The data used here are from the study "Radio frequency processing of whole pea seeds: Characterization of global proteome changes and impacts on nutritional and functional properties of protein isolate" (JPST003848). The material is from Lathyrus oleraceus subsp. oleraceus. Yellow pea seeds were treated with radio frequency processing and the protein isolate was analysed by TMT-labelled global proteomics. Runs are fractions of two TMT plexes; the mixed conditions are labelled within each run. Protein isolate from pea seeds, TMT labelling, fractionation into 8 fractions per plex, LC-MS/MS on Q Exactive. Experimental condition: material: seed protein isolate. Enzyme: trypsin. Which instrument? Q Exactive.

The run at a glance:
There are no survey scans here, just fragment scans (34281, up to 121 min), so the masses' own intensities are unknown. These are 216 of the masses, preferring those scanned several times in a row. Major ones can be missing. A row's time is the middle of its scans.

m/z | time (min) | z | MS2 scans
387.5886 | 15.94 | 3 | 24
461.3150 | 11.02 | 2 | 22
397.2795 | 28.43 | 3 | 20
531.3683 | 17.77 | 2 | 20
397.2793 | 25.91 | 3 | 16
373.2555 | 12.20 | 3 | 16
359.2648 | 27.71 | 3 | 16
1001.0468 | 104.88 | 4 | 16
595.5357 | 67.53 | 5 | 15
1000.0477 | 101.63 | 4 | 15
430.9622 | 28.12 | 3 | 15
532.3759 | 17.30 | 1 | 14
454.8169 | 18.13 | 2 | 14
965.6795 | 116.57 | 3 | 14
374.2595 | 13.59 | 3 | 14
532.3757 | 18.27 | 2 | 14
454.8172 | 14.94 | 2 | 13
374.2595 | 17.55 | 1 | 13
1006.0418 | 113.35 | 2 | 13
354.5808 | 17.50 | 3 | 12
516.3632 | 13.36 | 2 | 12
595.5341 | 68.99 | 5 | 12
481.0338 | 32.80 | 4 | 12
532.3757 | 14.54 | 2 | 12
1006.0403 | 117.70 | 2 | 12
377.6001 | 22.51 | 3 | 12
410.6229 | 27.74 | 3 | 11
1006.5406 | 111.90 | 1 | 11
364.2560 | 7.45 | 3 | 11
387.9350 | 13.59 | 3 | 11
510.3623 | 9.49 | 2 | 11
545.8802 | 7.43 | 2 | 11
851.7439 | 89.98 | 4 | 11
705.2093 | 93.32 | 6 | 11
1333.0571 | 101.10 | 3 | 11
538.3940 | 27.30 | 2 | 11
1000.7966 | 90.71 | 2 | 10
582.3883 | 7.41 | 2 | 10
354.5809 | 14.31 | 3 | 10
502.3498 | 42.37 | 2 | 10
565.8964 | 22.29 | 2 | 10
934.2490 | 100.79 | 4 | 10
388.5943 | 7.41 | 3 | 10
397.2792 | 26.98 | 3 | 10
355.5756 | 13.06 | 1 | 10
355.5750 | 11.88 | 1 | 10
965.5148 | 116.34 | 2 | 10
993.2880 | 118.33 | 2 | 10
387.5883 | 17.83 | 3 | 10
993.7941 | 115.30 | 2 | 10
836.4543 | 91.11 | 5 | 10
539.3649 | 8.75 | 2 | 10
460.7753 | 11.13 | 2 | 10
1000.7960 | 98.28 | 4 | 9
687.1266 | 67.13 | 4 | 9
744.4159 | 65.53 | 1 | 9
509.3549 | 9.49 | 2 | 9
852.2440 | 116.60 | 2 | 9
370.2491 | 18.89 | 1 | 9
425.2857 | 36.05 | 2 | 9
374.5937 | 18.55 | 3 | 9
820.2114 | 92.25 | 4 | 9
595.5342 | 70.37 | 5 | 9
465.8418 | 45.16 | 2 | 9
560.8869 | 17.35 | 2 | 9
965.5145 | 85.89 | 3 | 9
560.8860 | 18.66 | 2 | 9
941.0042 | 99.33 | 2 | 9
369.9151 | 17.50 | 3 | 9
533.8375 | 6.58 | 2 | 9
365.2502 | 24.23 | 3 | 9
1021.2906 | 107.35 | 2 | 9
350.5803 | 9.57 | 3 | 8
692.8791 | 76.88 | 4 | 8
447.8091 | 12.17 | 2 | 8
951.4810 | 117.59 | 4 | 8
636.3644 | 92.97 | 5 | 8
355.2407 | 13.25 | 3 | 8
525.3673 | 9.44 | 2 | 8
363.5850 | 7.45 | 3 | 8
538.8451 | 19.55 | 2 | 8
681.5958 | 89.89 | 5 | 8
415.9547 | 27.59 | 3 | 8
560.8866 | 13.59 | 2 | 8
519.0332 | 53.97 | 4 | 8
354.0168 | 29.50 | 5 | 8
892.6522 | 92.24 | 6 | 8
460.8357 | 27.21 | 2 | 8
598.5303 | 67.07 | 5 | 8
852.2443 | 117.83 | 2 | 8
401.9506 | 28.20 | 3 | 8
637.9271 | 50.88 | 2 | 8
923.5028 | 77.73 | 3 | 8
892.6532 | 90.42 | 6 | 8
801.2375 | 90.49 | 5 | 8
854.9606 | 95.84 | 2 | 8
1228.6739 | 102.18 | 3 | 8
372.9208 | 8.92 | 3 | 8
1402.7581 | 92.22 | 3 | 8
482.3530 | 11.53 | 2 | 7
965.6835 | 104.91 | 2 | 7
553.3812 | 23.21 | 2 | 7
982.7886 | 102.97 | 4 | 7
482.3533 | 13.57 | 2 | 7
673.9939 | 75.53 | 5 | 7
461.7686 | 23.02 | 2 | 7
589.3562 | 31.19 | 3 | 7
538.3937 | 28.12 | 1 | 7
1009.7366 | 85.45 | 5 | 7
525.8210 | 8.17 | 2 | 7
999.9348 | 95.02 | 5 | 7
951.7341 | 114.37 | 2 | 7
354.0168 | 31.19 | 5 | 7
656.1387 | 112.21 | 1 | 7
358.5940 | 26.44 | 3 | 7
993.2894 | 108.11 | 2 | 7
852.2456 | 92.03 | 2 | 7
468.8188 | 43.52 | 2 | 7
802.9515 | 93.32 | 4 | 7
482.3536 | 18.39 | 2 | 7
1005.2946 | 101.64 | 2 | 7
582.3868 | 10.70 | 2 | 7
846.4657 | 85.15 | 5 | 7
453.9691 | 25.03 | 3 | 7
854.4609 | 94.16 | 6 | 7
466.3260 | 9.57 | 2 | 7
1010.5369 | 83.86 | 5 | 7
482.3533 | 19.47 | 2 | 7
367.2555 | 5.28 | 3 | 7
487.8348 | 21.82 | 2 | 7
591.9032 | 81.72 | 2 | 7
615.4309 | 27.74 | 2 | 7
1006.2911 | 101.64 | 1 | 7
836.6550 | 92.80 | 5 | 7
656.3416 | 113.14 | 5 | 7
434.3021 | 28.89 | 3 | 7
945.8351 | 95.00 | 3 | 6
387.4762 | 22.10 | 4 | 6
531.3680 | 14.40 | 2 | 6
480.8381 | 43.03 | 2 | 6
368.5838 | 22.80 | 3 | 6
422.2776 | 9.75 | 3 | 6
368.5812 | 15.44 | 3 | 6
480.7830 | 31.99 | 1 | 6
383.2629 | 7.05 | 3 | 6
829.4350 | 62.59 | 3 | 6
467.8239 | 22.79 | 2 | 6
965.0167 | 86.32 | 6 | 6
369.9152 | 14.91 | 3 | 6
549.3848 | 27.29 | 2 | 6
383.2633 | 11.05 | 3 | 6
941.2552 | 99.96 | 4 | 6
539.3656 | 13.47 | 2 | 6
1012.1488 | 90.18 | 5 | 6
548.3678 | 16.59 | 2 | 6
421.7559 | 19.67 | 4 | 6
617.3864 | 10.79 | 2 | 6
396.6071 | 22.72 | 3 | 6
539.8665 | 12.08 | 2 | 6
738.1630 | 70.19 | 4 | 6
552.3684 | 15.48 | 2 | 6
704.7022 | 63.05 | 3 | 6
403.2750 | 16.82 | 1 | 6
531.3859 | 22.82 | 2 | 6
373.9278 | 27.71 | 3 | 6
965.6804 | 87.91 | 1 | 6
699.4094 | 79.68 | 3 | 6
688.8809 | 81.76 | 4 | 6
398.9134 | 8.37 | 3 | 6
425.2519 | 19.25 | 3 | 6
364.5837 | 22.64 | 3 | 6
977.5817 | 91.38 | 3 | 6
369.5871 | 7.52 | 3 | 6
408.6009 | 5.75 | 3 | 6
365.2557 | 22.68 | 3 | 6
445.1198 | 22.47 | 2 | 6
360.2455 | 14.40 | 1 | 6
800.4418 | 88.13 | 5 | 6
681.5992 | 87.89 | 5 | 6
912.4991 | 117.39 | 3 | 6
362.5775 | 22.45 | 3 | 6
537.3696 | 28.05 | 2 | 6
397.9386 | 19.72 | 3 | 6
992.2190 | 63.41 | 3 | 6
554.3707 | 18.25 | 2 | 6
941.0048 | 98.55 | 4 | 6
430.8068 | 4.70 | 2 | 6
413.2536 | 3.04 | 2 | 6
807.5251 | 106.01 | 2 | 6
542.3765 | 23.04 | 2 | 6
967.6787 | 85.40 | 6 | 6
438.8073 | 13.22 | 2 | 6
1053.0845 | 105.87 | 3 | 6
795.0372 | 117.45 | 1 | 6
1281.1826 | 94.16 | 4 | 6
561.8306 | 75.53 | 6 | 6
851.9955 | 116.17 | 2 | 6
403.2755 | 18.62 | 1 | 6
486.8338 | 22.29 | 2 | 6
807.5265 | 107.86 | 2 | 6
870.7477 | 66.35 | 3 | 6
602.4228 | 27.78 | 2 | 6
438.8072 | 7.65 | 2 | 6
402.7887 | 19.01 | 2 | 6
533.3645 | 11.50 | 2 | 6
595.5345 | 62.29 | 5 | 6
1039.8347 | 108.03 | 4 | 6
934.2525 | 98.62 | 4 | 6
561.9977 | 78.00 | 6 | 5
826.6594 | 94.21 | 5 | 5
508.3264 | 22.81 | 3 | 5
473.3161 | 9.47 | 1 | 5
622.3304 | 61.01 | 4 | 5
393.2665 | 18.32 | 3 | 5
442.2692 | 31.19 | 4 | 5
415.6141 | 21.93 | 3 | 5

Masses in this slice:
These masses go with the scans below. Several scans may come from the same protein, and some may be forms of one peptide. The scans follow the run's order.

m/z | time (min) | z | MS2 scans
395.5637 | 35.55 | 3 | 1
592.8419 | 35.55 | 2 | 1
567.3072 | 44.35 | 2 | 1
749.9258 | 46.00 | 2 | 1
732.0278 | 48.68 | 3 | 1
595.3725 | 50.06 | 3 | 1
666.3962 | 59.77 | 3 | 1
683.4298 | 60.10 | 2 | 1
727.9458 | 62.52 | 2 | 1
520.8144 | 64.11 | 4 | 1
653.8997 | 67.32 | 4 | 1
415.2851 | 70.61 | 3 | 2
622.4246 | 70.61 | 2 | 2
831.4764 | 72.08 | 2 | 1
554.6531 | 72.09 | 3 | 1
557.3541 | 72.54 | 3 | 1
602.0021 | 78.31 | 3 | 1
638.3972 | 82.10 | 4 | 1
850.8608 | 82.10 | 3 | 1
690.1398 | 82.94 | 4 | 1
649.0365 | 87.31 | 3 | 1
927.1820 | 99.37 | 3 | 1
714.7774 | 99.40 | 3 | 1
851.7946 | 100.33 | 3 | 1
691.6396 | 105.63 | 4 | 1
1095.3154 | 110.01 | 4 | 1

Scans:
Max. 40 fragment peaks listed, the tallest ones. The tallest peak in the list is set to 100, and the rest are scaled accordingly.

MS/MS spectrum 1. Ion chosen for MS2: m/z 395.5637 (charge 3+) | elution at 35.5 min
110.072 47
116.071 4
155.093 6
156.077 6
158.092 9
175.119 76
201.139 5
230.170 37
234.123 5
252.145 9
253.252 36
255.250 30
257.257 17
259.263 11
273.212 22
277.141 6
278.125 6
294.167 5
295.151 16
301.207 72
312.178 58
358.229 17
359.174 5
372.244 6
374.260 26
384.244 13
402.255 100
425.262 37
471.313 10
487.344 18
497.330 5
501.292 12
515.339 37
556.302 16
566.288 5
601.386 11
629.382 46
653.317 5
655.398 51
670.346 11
Best hit: (+229.16)-ATLNMLHR, 99%
Fragment assignments:
mz,ion
110.072,imm(H)
158.092,y_1-NH3
175.119,y_1
230.170,tag ion
273.212,a_1
294.167,y_2-H2O
295.151,y_2-NH3
301.207,b_1
312.178,y_2
359.174,int. LNM
374.260,a_2
384.244,b_2-H2O
402.255,b_2
425.262,y_3
487.344,a_3
497.330,b_3-H2O
515.339,b_3
556.302,y_4
601.386,a_4
629.382,b_4
653.317,y_5-NH3
670.346,y_5

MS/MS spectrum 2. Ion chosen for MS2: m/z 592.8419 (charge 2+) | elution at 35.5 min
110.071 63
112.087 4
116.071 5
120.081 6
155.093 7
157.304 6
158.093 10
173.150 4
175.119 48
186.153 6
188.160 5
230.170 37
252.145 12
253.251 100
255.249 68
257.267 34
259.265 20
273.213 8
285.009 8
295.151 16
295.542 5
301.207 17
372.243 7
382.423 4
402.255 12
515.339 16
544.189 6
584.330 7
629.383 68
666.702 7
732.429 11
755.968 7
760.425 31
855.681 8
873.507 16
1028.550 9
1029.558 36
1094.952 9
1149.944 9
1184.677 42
The same neutral mass as scan 1, in a different charge state and at about the same time. Shared peaks include scan 1's b_1, b_2, b_3, b_4 and y_1.
Best hit: (+229.16)-ATLNMLHR, 99%
Fragment assignments:
mz,ion
110.071,imm(H)
112.087,imm(R-NH3)
158.093,y_1-NH3
175.119,y_1
230.170,tag ion
273.213,a_1
295.151,y_2-NH3
301.207,b_1
402.255,b_2
515.339,b_3
584.330,precursor-NH3^2
629.383,b_4
732.429,a_5
760.425,b_5
873.507,b_6
1184.677,precursor

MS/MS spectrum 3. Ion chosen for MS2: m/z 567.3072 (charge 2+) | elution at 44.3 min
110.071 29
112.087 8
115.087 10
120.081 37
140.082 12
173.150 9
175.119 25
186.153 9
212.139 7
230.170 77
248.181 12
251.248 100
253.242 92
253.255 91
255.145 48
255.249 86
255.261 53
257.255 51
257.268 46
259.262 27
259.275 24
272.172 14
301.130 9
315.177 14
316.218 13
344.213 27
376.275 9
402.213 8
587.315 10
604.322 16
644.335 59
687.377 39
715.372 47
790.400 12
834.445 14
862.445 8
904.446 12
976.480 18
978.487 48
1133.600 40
Best hit: (+229.16)-NWGGAFPR, 99%
Fragment assignments:
mz,ion
112.087,imm(R-NH3)
120.081,imm(F)
175.119,y_1
230.170,tag ion
255.145,y_2-NH3
272.172,y_2
301.130,int. WGG
316.218,a_1
344.213,b_1
402.213,y_3-NH3
587.315,b_3
604.322,y_6
644.335,b_4
687.377,a_5
715.372,b_5
790.400,y_7
834.445,a_6
862.445,b_6
1133.600,precursor

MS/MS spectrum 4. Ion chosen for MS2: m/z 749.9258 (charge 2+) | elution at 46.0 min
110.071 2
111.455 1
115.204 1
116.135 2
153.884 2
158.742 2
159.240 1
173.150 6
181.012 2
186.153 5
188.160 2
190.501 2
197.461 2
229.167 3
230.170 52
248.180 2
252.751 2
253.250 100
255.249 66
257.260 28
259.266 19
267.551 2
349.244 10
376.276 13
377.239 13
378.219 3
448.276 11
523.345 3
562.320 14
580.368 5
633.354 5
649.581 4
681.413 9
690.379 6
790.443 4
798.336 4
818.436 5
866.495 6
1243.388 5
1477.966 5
Best hit: (+229.16)-FANAGQTGFK(+229.16), 99%
Fragment assignments:
mz,ion
230.170,tag ion
349.244,a_1
376.276,y_1
377.239,b_1
448.276,b_2
523.345,y_2
562.320,b_3
580.368,y_3
633.354,b_4
681.413,y_4
690.379,b_5
790.443,a_6
818.436,b_6
866.495,y_6

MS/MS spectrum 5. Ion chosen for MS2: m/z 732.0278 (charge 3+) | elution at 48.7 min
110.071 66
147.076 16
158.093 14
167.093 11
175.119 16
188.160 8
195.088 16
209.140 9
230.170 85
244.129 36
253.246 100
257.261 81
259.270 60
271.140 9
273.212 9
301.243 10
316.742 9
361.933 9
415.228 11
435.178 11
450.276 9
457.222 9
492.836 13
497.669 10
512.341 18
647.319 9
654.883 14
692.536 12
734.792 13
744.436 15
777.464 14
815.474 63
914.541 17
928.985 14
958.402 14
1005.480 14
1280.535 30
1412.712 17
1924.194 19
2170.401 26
Best hit: [+229.1629]-C[+45.9877]YSGNSAGAGHVAAQLIGSR, 90%
Fragment assignments:
mz,ion
110.071,imm(H)
158.093,y_1-NH3
175.119,y_1
230.170,tag ion
271.140,int. AAQ
415.228,y_4-NH3
744.436,y_7
815.474,y_8
914.541,y_9
958.402,b_7
1280.535,b_11

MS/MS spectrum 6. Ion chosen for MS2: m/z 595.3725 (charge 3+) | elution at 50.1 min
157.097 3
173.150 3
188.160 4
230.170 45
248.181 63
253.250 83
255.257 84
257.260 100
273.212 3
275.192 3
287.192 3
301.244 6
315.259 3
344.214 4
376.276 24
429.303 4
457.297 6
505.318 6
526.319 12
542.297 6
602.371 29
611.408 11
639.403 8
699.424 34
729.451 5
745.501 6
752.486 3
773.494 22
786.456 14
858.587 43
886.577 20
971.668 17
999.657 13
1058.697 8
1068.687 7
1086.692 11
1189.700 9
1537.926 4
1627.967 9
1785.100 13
Best hit: unassigned

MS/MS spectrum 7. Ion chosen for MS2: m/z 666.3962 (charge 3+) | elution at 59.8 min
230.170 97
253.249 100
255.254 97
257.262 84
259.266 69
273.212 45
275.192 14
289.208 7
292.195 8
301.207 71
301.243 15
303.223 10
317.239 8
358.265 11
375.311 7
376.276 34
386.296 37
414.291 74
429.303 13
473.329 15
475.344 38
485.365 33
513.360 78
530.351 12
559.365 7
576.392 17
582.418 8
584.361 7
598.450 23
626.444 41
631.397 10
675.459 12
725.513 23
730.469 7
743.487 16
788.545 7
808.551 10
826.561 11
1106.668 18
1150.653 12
Best hit: [+229.1629]-AVLLYC[+45.9877]NLLPFVK[+229.1629], 70%
Fragment assignments:
mz,ion
230.170,tag ion
273.212,a_1
301.207,b_1
358.265,y_1-H2O
376.276,y_1
475.344,y_2
485.365,a_3
513.360,b_3
598.450,a_4
626.444,b_4

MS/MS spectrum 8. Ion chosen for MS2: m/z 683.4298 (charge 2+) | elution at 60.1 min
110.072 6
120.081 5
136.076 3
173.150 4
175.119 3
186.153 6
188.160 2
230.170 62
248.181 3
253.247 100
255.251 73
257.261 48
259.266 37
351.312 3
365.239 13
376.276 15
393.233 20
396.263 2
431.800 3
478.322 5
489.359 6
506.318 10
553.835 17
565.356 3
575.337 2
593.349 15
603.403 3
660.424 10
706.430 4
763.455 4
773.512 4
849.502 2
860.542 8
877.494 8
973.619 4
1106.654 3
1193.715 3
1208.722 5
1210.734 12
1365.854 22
Best hit: (+229.16)-YLSLGNLK(+229.16), 99%
Fragment assignments:
mz,ion
136.076,imm(Y)
230.170,tag ion
365.239,a_1
376.276,y_1
393.233,b_1
478.322,a_2
489.359,y_2
506.318,b_2
565.356,a_3
575.337,b_3-H2O
593.349,b_3
603.403,y_3
660.424,y_4
706.430,b_4
763.455,b_5
773.512,y_5
849.502,a_6
860.542,y_6
877.494,b_6
973.619,y_7
1365.854,precursor

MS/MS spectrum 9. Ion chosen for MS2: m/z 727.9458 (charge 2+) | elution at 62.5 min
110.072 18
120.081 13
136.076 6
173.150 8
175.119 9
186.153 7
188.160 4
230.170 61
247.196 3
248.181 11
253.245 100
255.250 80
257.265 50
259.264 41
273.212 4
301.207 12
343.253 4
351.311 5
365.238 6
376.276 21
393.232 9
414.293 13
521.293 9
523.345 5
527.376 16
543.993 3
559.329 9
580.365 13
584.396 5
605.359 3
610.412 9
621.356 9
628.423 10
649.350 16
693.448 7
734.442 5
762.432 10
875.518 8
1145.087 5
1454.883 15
Best hit: (+229.16)-YQQLLGFK(+229.16), 99%
Fragment assignments:
mz,ion
120.081,imm(F)
136.076,imm(Y)
230.170,tag ion
365.238,a_1
376.276,y_1
393.232,b_1
521.293,b_2
523.345,y_2
580.365,y_3
621.356,a_3
649.350,b_3
693.448,y_4
734.442,a_4
762.432,b_4
875.518,b_5
1454.883,precursor

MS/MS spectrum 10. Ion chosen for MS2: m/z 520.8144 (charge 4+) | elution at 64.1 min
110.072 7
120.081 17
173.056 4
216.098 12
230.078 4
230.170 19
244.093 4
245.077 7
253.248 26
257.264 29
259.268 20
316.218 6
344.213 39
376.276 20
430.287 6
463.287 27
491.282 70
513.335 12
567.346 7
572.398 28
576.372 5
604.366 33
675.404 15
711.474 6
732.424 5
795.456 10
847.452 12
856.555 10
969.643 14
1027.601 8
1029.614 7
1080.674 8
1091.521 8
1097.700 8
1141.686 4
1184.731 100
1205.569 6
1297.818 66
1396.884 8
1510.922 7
Best hit: (+229.16)-SLHIDITQGFILHK(+229.16), 75%
Fragment assignments:
mz,ion
110.072,imm(H)
120.081,imm(F)
230.170,tag ion
376.276,y_1
430.287,b_2
513.335,y_2
567.346,b_3
795.456,b_5
Probably mixed in: (+229.16)-NFLAGDEDNVISQIQRPVK(+229.16), charge 5, m/z 521.10; its peaks: b_2 491.282, y_3 572.398, b_3 604.366, b_4 675.404, b_5 732.424, b_6 847.452, y_5 856.555, y_6 969.643, b_8 1091.521, y_7 1097.700, y_8 1184.731, b_9 1205.569, y_9 1297.818, y_10 1396.884, y_11 1510.922

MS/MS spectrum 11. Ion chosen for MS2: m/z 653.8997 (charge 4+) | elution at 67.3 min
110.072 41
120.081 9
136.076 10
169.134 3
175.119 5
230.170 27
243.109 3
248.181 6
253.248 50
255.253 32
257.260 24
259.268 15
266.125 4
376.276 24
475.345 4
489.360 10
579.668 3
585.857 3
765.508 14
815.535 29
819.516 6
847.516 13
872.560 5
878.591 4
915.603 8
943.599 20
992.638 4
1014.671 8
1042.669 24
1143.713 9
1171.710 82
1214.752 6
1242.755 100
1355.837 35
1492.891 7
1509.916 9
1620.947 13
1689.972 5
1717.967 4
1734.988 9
Best hit: (+229.16)-K(+229.16)LDGAVEAIHQNLIYLK(+229.16), 99%
Fragment assignments:
mz,ion
110.072,imm(H)
136.076,imm(Y)
230.170,tag ion
243.109,int. QN
266.125,int. HQ
376.276,y_1
489.360,y_2
765.508,y_4
815.535,b_3
872.560,b_4
878.591,y_5
915.603,a_5
943.599,b_5
992.638,y_6
1014.671,a_6
1042.669,b_6
1143.713,a_7
1171.710,b_7
1214.752,a_8
1242.755,b_8
1355.837,b_9
1492.891,b_10
1620.947,b_11
1717.967,b_12-NH3
1734.988,b_12

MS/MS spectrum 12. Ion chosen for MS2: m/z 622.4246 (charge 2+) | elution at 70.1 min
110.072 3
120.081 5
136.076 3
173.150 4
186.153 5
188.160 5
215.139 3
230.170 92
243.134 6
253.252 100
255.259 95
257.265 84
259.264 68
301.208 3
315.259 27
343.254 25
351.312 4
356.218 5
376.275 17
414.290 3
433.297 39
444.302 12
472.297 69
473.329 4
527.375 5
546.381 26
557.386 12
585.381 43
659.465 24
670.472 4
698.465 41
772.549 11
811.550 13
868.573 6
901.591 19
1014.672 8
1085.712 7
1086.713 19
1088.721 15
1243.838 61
Best hit: (+229.16)-IEILLGK(+229.16), 98%
Fragment assignments:
mz,ion
230.170,tag ion
315.259,a_1
343.254,b_1
356.218,int. EIL
376.275,y_1
433.297,y_2
444.302,a_2
472.297,b_2
546.381,y_3
557.386,a_3
585.381,b_3
659.465,y_4
670.472,a_4
698.465,b_4
772.549,y_5
811.550,b_5
868.573,b_6
901.591,y_6
1243.838,precursor

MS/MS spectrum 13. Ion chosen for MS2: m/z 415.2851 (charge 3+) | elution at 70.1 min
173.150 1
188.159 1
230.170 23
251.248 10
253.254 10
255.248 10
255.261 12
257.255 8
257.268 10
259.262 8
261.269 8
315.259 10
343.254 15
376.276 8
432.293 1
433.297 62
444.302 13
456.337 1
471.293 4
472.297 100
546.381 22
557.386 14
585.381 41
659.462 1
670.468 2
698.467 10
Same neutral mass as scan 12, at another charge and at about the same time. The peaks in common include that scan's b_1, b_2, b_3, b_4, y_1, y_2, y_3 and y_4.
Best hit: (+229.16)-IEILLGK(+229.16), 85% or (+229.16)-IIELLGK(+229.16), 10%
Another sequence also explains some of the peaks.
Fragment assignments, assuming the first:
mz,ion
230.170,tag ion
315.259,a_1
343.254,b_1
376.276,y_1
433.297,y_2
444.302,a_2
472.297,b_2
546.381,y_3
557.386,a_3
585.381,b_3
659.462,y_4
670.468,a_4
698.467,b_4

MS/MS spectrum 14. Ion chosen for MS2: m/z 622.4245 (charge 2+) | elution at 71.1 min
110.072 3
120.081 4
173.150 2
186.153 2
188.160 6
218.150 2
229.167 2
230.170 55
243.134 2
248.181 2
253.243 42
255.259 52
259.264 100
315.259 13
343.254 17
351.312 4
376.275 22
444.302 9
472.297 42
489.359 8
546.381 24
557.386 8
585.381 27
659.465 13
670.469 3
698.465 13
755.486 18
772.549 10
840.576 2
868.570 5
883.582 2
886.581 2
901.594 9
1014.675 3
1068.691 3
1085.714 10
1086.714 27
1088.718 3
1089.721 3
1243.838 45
Best hit: (+229.16)-IEILGLK(+229.16), 50% or (+229.16)-IEILLGK(+229.16), 20%
The order of two neighbouring residues is in doubt.
Fragment assignments, assuming the first:
mz,ion
230.170,tag ion
315.259,a_1
343.254,b_1
376.275,y_1
444.302,a_2
472.297,b_2
489.359,y_2
546.381,y_3
557.386,a_3
585.381,b_3
659.465,y_4
670.469,a_4
698.465,b_4
755.486,b_5
772.549,y_5
840.576,a_6
868.570,b_6
883.582,y_6-H2O
901.594,y_6
1243.838,precursor

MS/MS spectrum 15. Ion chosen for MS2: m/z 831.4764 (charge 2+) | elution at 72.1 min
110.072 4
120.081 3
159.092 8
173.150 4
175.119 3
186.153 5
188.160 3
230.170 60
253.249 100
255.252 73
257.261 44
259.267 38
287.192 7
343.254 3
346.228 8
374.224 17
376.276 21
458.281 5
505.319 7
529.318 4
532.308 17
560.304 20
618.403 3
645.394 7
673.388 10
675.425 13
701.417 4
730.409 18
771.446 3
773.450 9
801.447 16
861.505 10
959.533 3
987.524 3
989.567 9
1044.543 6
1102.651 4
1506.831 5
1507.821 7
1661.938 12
Best hit: (+229.16)-GSWLGAWGLEK(+229.16), 99%
Fragment assignments:
mz,ion
159.092,imm(W)
230.170,tag ion
287.192,b_1
346.228,a_2
374.224,b_2
376.276,y_1
505.319,y_2
532.308,a_3
560.304,b_3
618.403,y_3
645.394,a_4
673.388,b_4
675.425,y_4
730.409,b_5
773.450,a_6
801.447,b_6
861.505,y_5
959.533,a_7
987.524,b_7
989.567,y_7
1044.543,b_8
1102.651,y_8
1661.938,precursor

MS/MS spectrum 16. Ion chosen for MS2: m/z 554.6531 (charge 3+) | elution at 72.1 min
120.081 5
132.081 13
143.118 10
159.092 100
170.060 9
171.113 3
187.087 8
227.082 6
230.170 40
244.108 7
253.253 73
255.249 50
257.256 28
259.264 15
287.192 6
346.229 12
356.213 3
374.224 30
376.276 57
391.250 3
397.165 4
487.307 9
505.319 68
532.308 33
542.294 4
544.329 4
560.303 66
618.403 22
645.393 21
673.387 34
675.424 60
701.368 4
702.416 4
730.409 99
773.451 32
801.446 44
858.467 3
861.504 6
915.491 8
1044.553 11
Same neutral mass as scan 15, in a different charge state and at about the same time. Shared peaks include scan 15's b_5, b_6, b_8, y_1, y_2, y_3, y_4 and y_5.
Best hit: (+229.16)-GSWLGAWGLEK(+229.16), 99%
Fragment assignments:
mz,ion
143.118,int. LG-CO
159.092,imm(W)
171.113,int. LG
230.170,tag ion
244.108,int. WG
287.192,b_1
346.229,a_2
356.213,b_2-H2O
374.224,b_2
376.276,y_1
487.307,y_2-H2O
505.319,y_2
532.308,a_3
542.294,b_3-H2O
560.303,b_3
618.403,y_3
645.393,a_4
673.387,b_4
675.424,y_4
702.416,a_5
730.409,b_5
773.451,a_6
801.446,b_6
861.504,y_5
1044.553,b_8

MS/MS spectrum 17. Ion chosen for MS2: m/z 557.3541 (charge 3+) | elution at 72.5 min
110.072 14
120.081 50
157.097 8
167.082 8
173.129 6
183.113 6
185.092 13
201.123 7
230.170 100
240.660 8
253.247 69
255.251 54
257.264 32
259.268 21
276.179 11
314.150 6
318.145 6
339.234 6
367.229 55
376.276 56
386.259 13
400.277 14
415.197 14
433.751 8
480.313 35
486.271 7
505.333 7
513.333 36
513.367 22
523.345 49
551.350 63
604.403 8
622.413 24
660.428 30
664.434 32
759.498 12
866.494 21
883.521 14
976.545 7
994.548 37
Best hit: (+229.16)-GIIFVLDGLHK(+229.16), 85%
Fragment assignments:
mz,ion
110.072,imm(H)
120.081,imm(F)
230.170,tag ion
376.276,y_1
400.277,b_2
513.333,y_2
551.350,precursor-H2O^3
660.428,b_4
759.498,b_5

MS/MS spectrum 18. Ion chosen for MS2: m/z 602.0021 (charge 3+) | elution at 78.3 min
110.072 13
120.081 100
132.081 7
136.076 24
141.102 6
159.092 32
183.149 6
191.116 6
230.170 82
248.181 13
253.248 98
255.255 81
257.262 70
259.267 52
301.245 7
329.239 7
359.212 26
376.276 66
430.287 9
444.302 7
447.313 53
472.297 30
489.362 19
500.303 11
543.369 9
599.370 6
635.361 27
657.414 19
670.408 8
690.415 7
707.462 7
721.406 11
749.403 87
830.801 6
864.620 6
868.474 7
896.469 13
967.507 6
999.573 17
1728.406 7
Best hit: (+229.16)-EIYNFAFGWAK(+229.16), 99%
Fragment assignments:
mz,ion
120.081,imm(F)
136.076,imm(Y)
159.092,imm(W)
230.170,tag ion
359.212,b_1
376.276,y_1
430.287,y_2-NH3
444.302,a_2
447.313,y_2
472.297,b_2
635.361,b_3
690.415,y_4
721.406,a_4
749.403,b_4
868.474,a_5
896.469,b_5
967.507,b_6
Probably mixed in: (+229.16)-VTLNIGDGVAFLK(+229.16), charge 3, m/z 602.37; its peaks: y_2 489.362, b_3 543.369, b_4 657.414, y_4 707.462, b_8 999.573

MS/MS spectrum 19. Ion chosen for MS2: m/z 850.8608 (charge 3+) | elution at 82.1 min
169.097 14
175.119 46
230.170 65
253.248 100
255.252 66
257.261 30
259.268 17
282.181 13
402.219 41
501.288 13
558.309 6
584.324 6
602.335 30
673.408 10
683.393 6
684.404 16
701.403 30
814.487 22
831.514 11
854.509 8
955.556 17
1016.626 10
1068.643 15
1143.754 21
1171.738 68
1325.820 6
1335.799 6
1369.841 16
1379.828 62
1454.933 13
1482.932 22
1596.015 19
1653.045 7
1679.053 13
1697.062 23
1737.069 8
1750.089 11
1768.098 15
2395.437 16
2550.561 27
Best hit: (+229.16)-GDVTVLK(+229.16)PTLLTAVPAIIDR, 99%
Fragment assignments:
mz,ion
169.097,int. PA
175.119,y_1
230.170,tag ion
282.181,int. PAI
402.219,b_2
501.288,b_3
584.324,b_4-H2O
602.335,b_4
673.408,a_5
683.393,b_5-H2O
684.404,y_6
701.403,b_5
814.487,b_6
854.509,y_8
955.556,y_9
1068.643,y_10
1143.754,a_7
1171.738,b_7
1369.841,b_9
1379.828,y_13
1454.933,a_10
1482.932,b_10
1596.015,b_11
1679.053,b_12-H2O
1697.062,b_12
1737.069,y_14
1750.089,b_13-H2O
1768.098,b_13
2550.561,precursor

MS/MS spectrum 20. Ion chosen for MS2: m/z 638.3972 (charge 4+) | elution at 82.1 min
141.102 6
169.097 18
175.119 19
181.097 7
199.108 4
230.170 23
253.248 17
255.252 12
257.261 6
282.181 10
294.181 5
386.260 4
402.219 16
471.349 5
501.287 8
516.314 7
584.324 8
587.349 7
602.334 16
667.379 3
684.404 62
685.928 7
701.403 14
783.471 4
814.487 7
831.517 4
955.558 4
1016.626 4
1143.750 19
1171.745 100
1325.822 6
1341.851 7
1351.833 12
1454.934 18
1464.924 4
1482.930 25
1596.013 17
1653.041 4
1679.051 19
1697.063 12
The same neutral mass as scan 19, in a different charge state and at about the same time. Shared peaks include scan 19's b_6, b_7, b_10, b_11, b_12, y_1, y_6 and y_9.
Best hit: (+229.16)-GDVTVLK(+229.16)PTLLTAVPAIIDR, 99%
Fragment assignments:
mz,ion
141.102,int. PA-CO
169.097,int. PA
175.119,y_1
181.097,int. PT-H2O
199.108,int. PT
230.170,tag ion
282.181,int. PAI
294.181,y_5^2
402.219,b_2
471.349,int. LK(+229.16)
501.287,b_3
516.314,y_4
584.324,b_4-H2O
587.349,y_5
602.334,b_4
667.379,y_6-NH3
684.404,y_6
701.403,b_5
783.471,y_7
814.487,b_6
955.558,y_9
1143.750,a_7
1171.745,b_7
1351.833,b_9-H2O
1454.934,a_10
1464.924,b_10-H2O
1482.930,b_10
1596.013,b_11
1679.051,b_12-H2O
1697.063,b_12

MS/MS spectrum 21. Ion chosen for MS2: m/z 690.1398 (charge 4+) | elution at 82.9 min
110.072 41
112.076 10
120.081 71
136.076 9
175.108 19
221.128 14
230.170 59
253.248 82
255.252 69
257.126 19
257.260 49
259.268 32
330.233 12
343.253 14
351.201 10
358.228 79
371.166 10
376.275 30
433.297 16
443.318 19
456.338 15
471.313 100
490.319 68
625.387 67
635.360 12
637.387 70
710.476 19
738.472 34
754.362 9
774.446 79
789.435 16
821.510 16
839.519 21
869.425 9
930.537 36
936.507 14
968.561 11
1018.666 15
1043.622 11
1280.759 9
Best hit: (+229.16)-QIPGLTETFENAALIGVHFGGK(+229.16), 99%
Fragment assignments:
mz,ion
110.072,imm(H)
120.081,imm(F)
230.170,tag ion
257.126,int. NAA
330.233,a_1
358.228,b_1
376.275,y_1
433.297,y_2
443.318,a_2
471.313,b_2
490.319,y_3
625.387,b_4
637.387,y_4
710.476,a_5
738.472,b_5
774.446,y_5
821.510,b_6-H2O
839.519,b_6
930.537,y_7
968.561,b_7
1043.622,y_8

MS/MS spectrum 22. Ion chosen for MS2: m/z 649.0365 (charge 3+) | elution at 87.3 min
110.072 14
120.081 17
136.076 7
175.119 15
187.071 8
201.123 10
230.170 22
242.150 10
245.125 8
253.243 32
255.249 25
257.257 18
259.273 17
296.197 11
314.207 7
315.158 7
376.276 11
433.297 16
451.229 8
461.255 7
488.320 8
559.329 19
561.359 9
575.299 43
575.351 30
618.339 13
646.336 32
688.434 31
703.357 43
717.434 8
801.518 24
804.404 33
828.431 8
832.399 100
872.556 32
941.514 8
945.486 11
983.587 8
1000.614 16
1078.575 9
Best hit: (+229.16)-SGSNAGELQAILSLISR, 99%
Fragment assignments:
mz,ion
175.119,y_1
187.071,int. GE
201.123,int. LS
230.170,tag ion
242.150,int. LQ
245.125,y_2-NH3
296.197,int. ILS-H2O
314.207,int. ILS
461.255,b_3
488.320,y_4
575.299,b_4
575.351,y_5
618.339,a_5
646.336,b_5
688.434,y_6
703.357,b_6
801.518,y_7
804.404,a_7
832.399,b_7
872.556,y_8
945.486,b_8
983.587,y_9-NH3
1000.614,y_9

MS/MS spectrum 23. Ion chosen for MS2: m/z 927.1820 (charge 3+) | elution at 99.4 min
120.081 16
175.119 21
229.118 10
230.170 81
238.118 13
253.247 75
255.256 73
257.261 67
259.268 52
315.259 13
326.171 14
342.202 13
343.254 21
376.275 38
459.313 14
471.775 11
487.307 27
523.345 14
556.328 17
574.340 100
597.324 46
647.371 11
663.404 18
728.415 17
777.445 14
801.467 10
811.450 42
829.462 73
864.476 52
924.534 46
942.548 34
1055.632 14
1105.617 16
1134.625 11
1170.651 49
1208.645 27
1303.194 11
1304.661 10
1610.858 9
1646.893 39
Best hit: (+229.16)-SGLSPGTLLDVLDLGAISNGM(+15.99)FK(+229.16), 90%
Fragment assignments:
mz,ion
120.081,imm(F)
229.118,int. LD
230.170,tag ion
342.202,int. LLD
376.275,y_1
459.313,a_3
487.307,b_3
523.345,y_2
556.328,b_4-H2O
574.340,b_4
597.324,int. PGTLLD
663.404,y_4-CH4SO
728.415,b_6
777.445,y_5-CH4SO
801.467,a_7
811.450,b_7-H2O
829.462,b_7
864.476,y_6-CH4SO
924.534,b_8-H2O
942.548,b_8
1055.632,b_9
1105.617,y_9-CH4SO
1170.651,b_10

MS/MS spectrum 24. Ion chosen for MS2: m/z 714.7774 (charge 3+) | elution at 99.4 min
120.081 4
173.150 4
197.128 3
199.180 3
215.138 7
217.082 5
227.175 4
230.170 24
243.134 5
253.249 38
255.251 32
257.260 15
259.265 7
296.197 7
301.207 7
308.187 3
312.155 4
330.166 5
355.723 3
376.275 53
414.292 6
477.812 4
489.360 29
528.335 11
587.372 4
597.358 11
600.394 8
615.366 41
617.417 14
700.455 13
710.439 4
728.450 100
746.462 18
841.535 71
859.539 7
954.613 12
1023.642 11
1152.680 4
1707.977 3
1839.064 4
Best hit: (+229.16)-AINSLLLSELLEQLK(+229.16), 99%
Fragment assignments:
mz,ion
199.180,int. LL-CO
215.138,int. EL-CO
217.082,int. SE
227.175,int. LL
230.170,tag ion
243.134,int. EL
301.207,b_1
312.155,int. LSE-H2O
330.166,int. LSE
376.275,y_1
414.292,b_2
477.812,y_6-H2O^2
489.360,y_2
528.335,b_3
587.372,a_4
597.358,b_4-H2O
600.394,y_3-NH3
615.366,b_4
617.417,y_3
700.455,a_5
710.439,b_5-H2O
728.450,b_5
746.462,y_4
841.535,b_6
859.539,y_5
954.613,b_7
1023.642,b_8-H2O
1152.680,b_9-H2O

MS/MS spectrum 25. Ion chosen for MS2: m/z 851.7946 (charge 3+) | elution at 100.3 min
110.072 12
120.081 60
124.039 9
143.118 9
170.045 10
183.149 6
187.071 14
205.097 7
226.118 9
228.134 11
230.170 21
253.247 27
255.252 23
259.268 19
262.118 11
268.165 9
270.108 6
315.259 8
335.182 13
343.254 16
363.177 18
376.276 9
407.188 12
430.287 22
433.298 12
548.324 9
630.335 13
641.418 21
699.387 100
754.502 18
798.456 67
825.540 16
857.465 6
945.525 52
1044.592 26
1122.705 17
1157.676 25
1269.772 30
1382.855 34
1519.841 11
Best hit: [+229.1629]-GIIQLASATLSALEESNC[+45.9877]TK[+229.1629], 60%
Fragment assignments:
mz,ion
230.170,tag ion
376.276,y_1
641.418,b_4
754.502,b_5
825.540,b_6

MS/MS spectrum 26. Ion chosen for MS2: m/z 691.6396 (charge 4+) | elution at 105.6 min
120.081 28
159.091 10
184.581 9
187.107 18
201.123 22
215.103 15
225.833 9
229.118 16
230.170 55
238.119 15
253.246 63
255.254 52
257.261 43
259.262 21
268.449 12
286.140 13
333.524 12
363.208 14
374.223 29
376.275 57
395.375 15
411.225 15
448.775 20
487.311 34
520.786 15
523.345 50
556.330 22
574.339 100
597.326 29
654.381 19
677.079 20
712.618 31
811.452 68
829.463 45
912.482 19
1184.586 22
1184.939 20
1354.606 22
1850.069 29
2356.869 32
Compared with scan 23, this peptide measures about 15.99 Da lighter. Shared peaks include that scan's b_3, b_4, b_7, y_1 and y_2.
Best hit: (+229.16)-SGLSPGTLLDVLDLGAISNGMFK(+229.16), 90%
Fragment assignments:
mz,ion
120.081,imm(F)
187.107,int. DV-CO
201.123,int. LS
215.103,int. DV
229.118,int. LD
230.170,tag ion
286.140,int. DLG
374.223,b_2
376.275,y_1
487.311,b_3
523.345,y_2
556.330,b_4-H2O
574.339,b_4
597.326,int. PGTLLD
654.381,y_3
811.452,b_7-H2O
829.463,b_7
912.482,y_6

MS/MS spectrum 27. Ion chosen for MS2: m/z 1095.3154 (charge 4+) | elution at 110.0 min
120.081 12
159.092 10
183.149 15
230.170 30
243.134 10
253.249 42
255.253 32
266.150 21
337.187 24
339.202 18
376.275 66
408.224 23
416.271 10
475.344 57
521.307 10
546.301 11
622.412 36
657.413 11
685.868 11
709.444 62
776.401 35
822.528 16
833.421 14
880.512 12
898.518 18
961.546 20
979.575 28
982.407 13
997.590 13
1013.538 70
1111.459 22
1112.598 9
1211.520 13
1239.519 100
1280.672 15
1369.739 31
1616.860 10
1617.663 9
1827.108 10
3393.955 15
Best hit: [+229.1629]-SVGSTDGC[+45.9877]EQPPAAALVSNSSNQNMPIQAAIELLSFVK[+229.1629], 90%
Fragment assignments:
mz,ion
120.081,imm(F)
230.170,tag ion
243.134,int. IE
266.150,int. PPA
337.187,int. PPAA
339.202,int. PIQ
376.275,y_1
408.224,int. PPAAA
416.271,b_2
475.344,y_2
521.307,int. PPAAAL
622.412,y_3
709.444,y_4
776.401,b_6
822.528,y_5
833.421,b_7
1111.459,b_9
1211.520,a_10
1239.519,b_10

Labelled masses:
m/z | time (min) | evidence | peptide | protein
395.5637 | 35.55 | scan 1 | (+229.16)-ATLNMLHR | 60S ribosomal protein L7-4 (A0A9D4VZF6)
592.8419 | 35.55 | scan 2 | (+229.16)-ATLNMLHR | 60S ribosomal protein L7-4 (A0A9D4VZF6)
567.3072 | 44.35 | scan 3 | (+229.16)-NWGGAFPR | Tocopherol cyclase (A0A9D5ACW0)
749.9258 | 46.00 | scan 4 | (+229.16)-FANAGQTGFK(+229.16) | Auxin transport protein BIG (A0A9D4Y3L3)
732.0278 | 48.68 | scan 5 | [+229.1629]-C[+45.9877]YSGNSAGAGHVAAQLIGSR | Auxin transport protein BIG (A0A9D4Y3L3)
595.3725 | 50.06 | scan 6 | no label | -
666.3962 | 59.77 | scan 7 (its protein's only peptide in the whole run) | [+229.1629]-AVLLYC[+45.9877]NLLPFVK[+229.1629] (uncertain) | Uncharacterized protein (A0A9D4VMP9), if the peptide is right (rests on one peptide)
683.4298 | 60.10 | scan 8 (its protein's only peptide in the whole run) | (+229.16)-YLSLGNLK(+229.16) | Golgi to ER traffic protein 4 homolog (A0A9D4WFL9) (rests on one peptide)
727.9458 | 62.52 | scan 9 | (+229.16)-YQQLLGFK(+229.16) | Auxin transport protein BIG (A0A9D4Y3L3)
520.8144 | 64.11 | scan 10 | (+229.16)-SLHIDITQGFILHK(+229.16) (uncertain) | Auxin transport protein BIG (A0A9D4Y3L3), if the peptide is right
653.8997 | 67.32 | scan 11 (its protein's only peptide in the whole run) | (+229.16)-K(+229.16)LDGAVEAIHQNLIYLK(+229.16) | GOLD domain-containing protein (A0A9D5AHE6) (rests on one peptide)
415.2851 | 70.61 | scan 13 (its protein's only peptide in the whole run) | (+229.16)-IEILLGK(+229.16) | DNA/RNA-binding protein Alba-like domain-containing protein (A0A9D5A237) (rests on one peptide)
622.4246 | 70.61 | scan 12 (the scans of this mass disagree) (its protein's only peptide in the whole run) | (+229.16)-IEILLGK(+229.16) | DNA/RNA-binding protein Alba-like domain-containing protein (A0A9D5A237) (rests on one peptide)
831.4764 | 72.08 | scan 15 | (+229.16)-GSWLGAWGLEK(+229.16) | Long chain acyl-CoA synthetase 8 (A0A9D4WRR2)
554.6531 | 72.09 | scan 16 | (+229.16)-GSWLGAWGLEK(+229.16) | Long chain acyl-CoA synthetase 8 (A0A9D4WRR2)
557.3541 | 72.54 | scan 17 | (+229.16)-GIIFVLDGLHK(+229.16) | Auxin transport protein BIG (A0A9D4Y3L3)
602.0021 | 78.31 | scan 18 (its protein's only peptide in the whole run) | (+229.16)-EIYNFAFGWAK(+229.16) | Defective in cullin neddylation protein (A0A9D4YJH7) (rests on one peptide)
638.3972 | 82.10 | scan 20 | (+229.16)-GDVTVLK(+229.16)PTLLTAVPAIIDR | Long chain acyl-CoA synthetase 8 (A0A9D4WRR2)
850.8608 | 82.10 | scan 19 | (+229.16)-GDVTVLK(+229.16)PTLLTAVPAIIDR | Long chain acyl-CoA synthetase 8 (A0A9D4WRR2)
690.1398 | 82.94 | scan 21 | (+229.16)-QIPGLTETFENAALIGVHFGGK(+229.16) | Tocopherol cyclase (A0A9D5ACW0)
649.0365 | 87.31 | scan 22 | (+229.16)-SGSNAGELQAILSLISR | Auxin transport protein BIG (A0A9D4Y3L3)
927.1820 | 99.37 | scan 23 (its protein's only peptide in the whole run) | (+229.16)-SGLSPGTLLDVLDLGAISNGM(+15.99)FK(+229.16) | Oxidoreductase glyr1 (A0A9D5AX55) (rests on one peptide)
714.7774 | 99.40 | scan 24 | (+229.16)-AINSLLLSELLEQLK(+229.16) | Auxin transport protein BIG (A0A9D4Y3L3)
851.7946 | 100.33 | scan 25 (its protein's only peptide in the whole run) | [+229.1629]-GIIQLASATLSALEESNC[+45.9877]TK[+229.1629] (uncertain) | Sec1 family domain-containing protein MIP3 (A0A9D4VRZ1), if the peptide is right (rests on one peptide)
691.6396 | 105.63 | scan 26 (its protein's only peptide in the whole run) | (+229.16)-SGLSPGTLLDVLDLGAISNGMFK(+229.16) | Oxidoreductase glyr1 (A0A9D5AX55) (rests on one peptide)
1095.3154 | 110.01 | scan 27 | [+229.1629]-SVGSTDGC[+45.9877]EQPPAAALVSNSSNQNMPIQAAIELLSFVK[+229.1629] | Auxin transport protein BIG (A0A9D4Y3L3)

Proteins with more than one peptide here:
- Scans 3 and 21: 2 peptides of Tocopherol cyclase (KIW84_050747, A0A9D5ACW0). These scans cover residues 297-304 and 331-352 of its 491 residues.
- Scans 4, 5, 9, 17, 22, 24 and 27: 7 peptides of Auxin transport protein BIG (KIW84_036161, A0A9D4Y3L3). These scans cover residues 514-551, 1092-1108, 1153-1163, 1488-1507, 2721-2735, 3536-3543 and 4539-4548 of its 5099 residues. Scan 10 may belong here too.
- Scans 15, 16, 19 and 20: 2 peptides of Long chain acyl-CoA synthetase 8 (KIW84_053074, A0A9D4WRR2). These scans cover residues 371-390 and 423-433 of its 726 residues.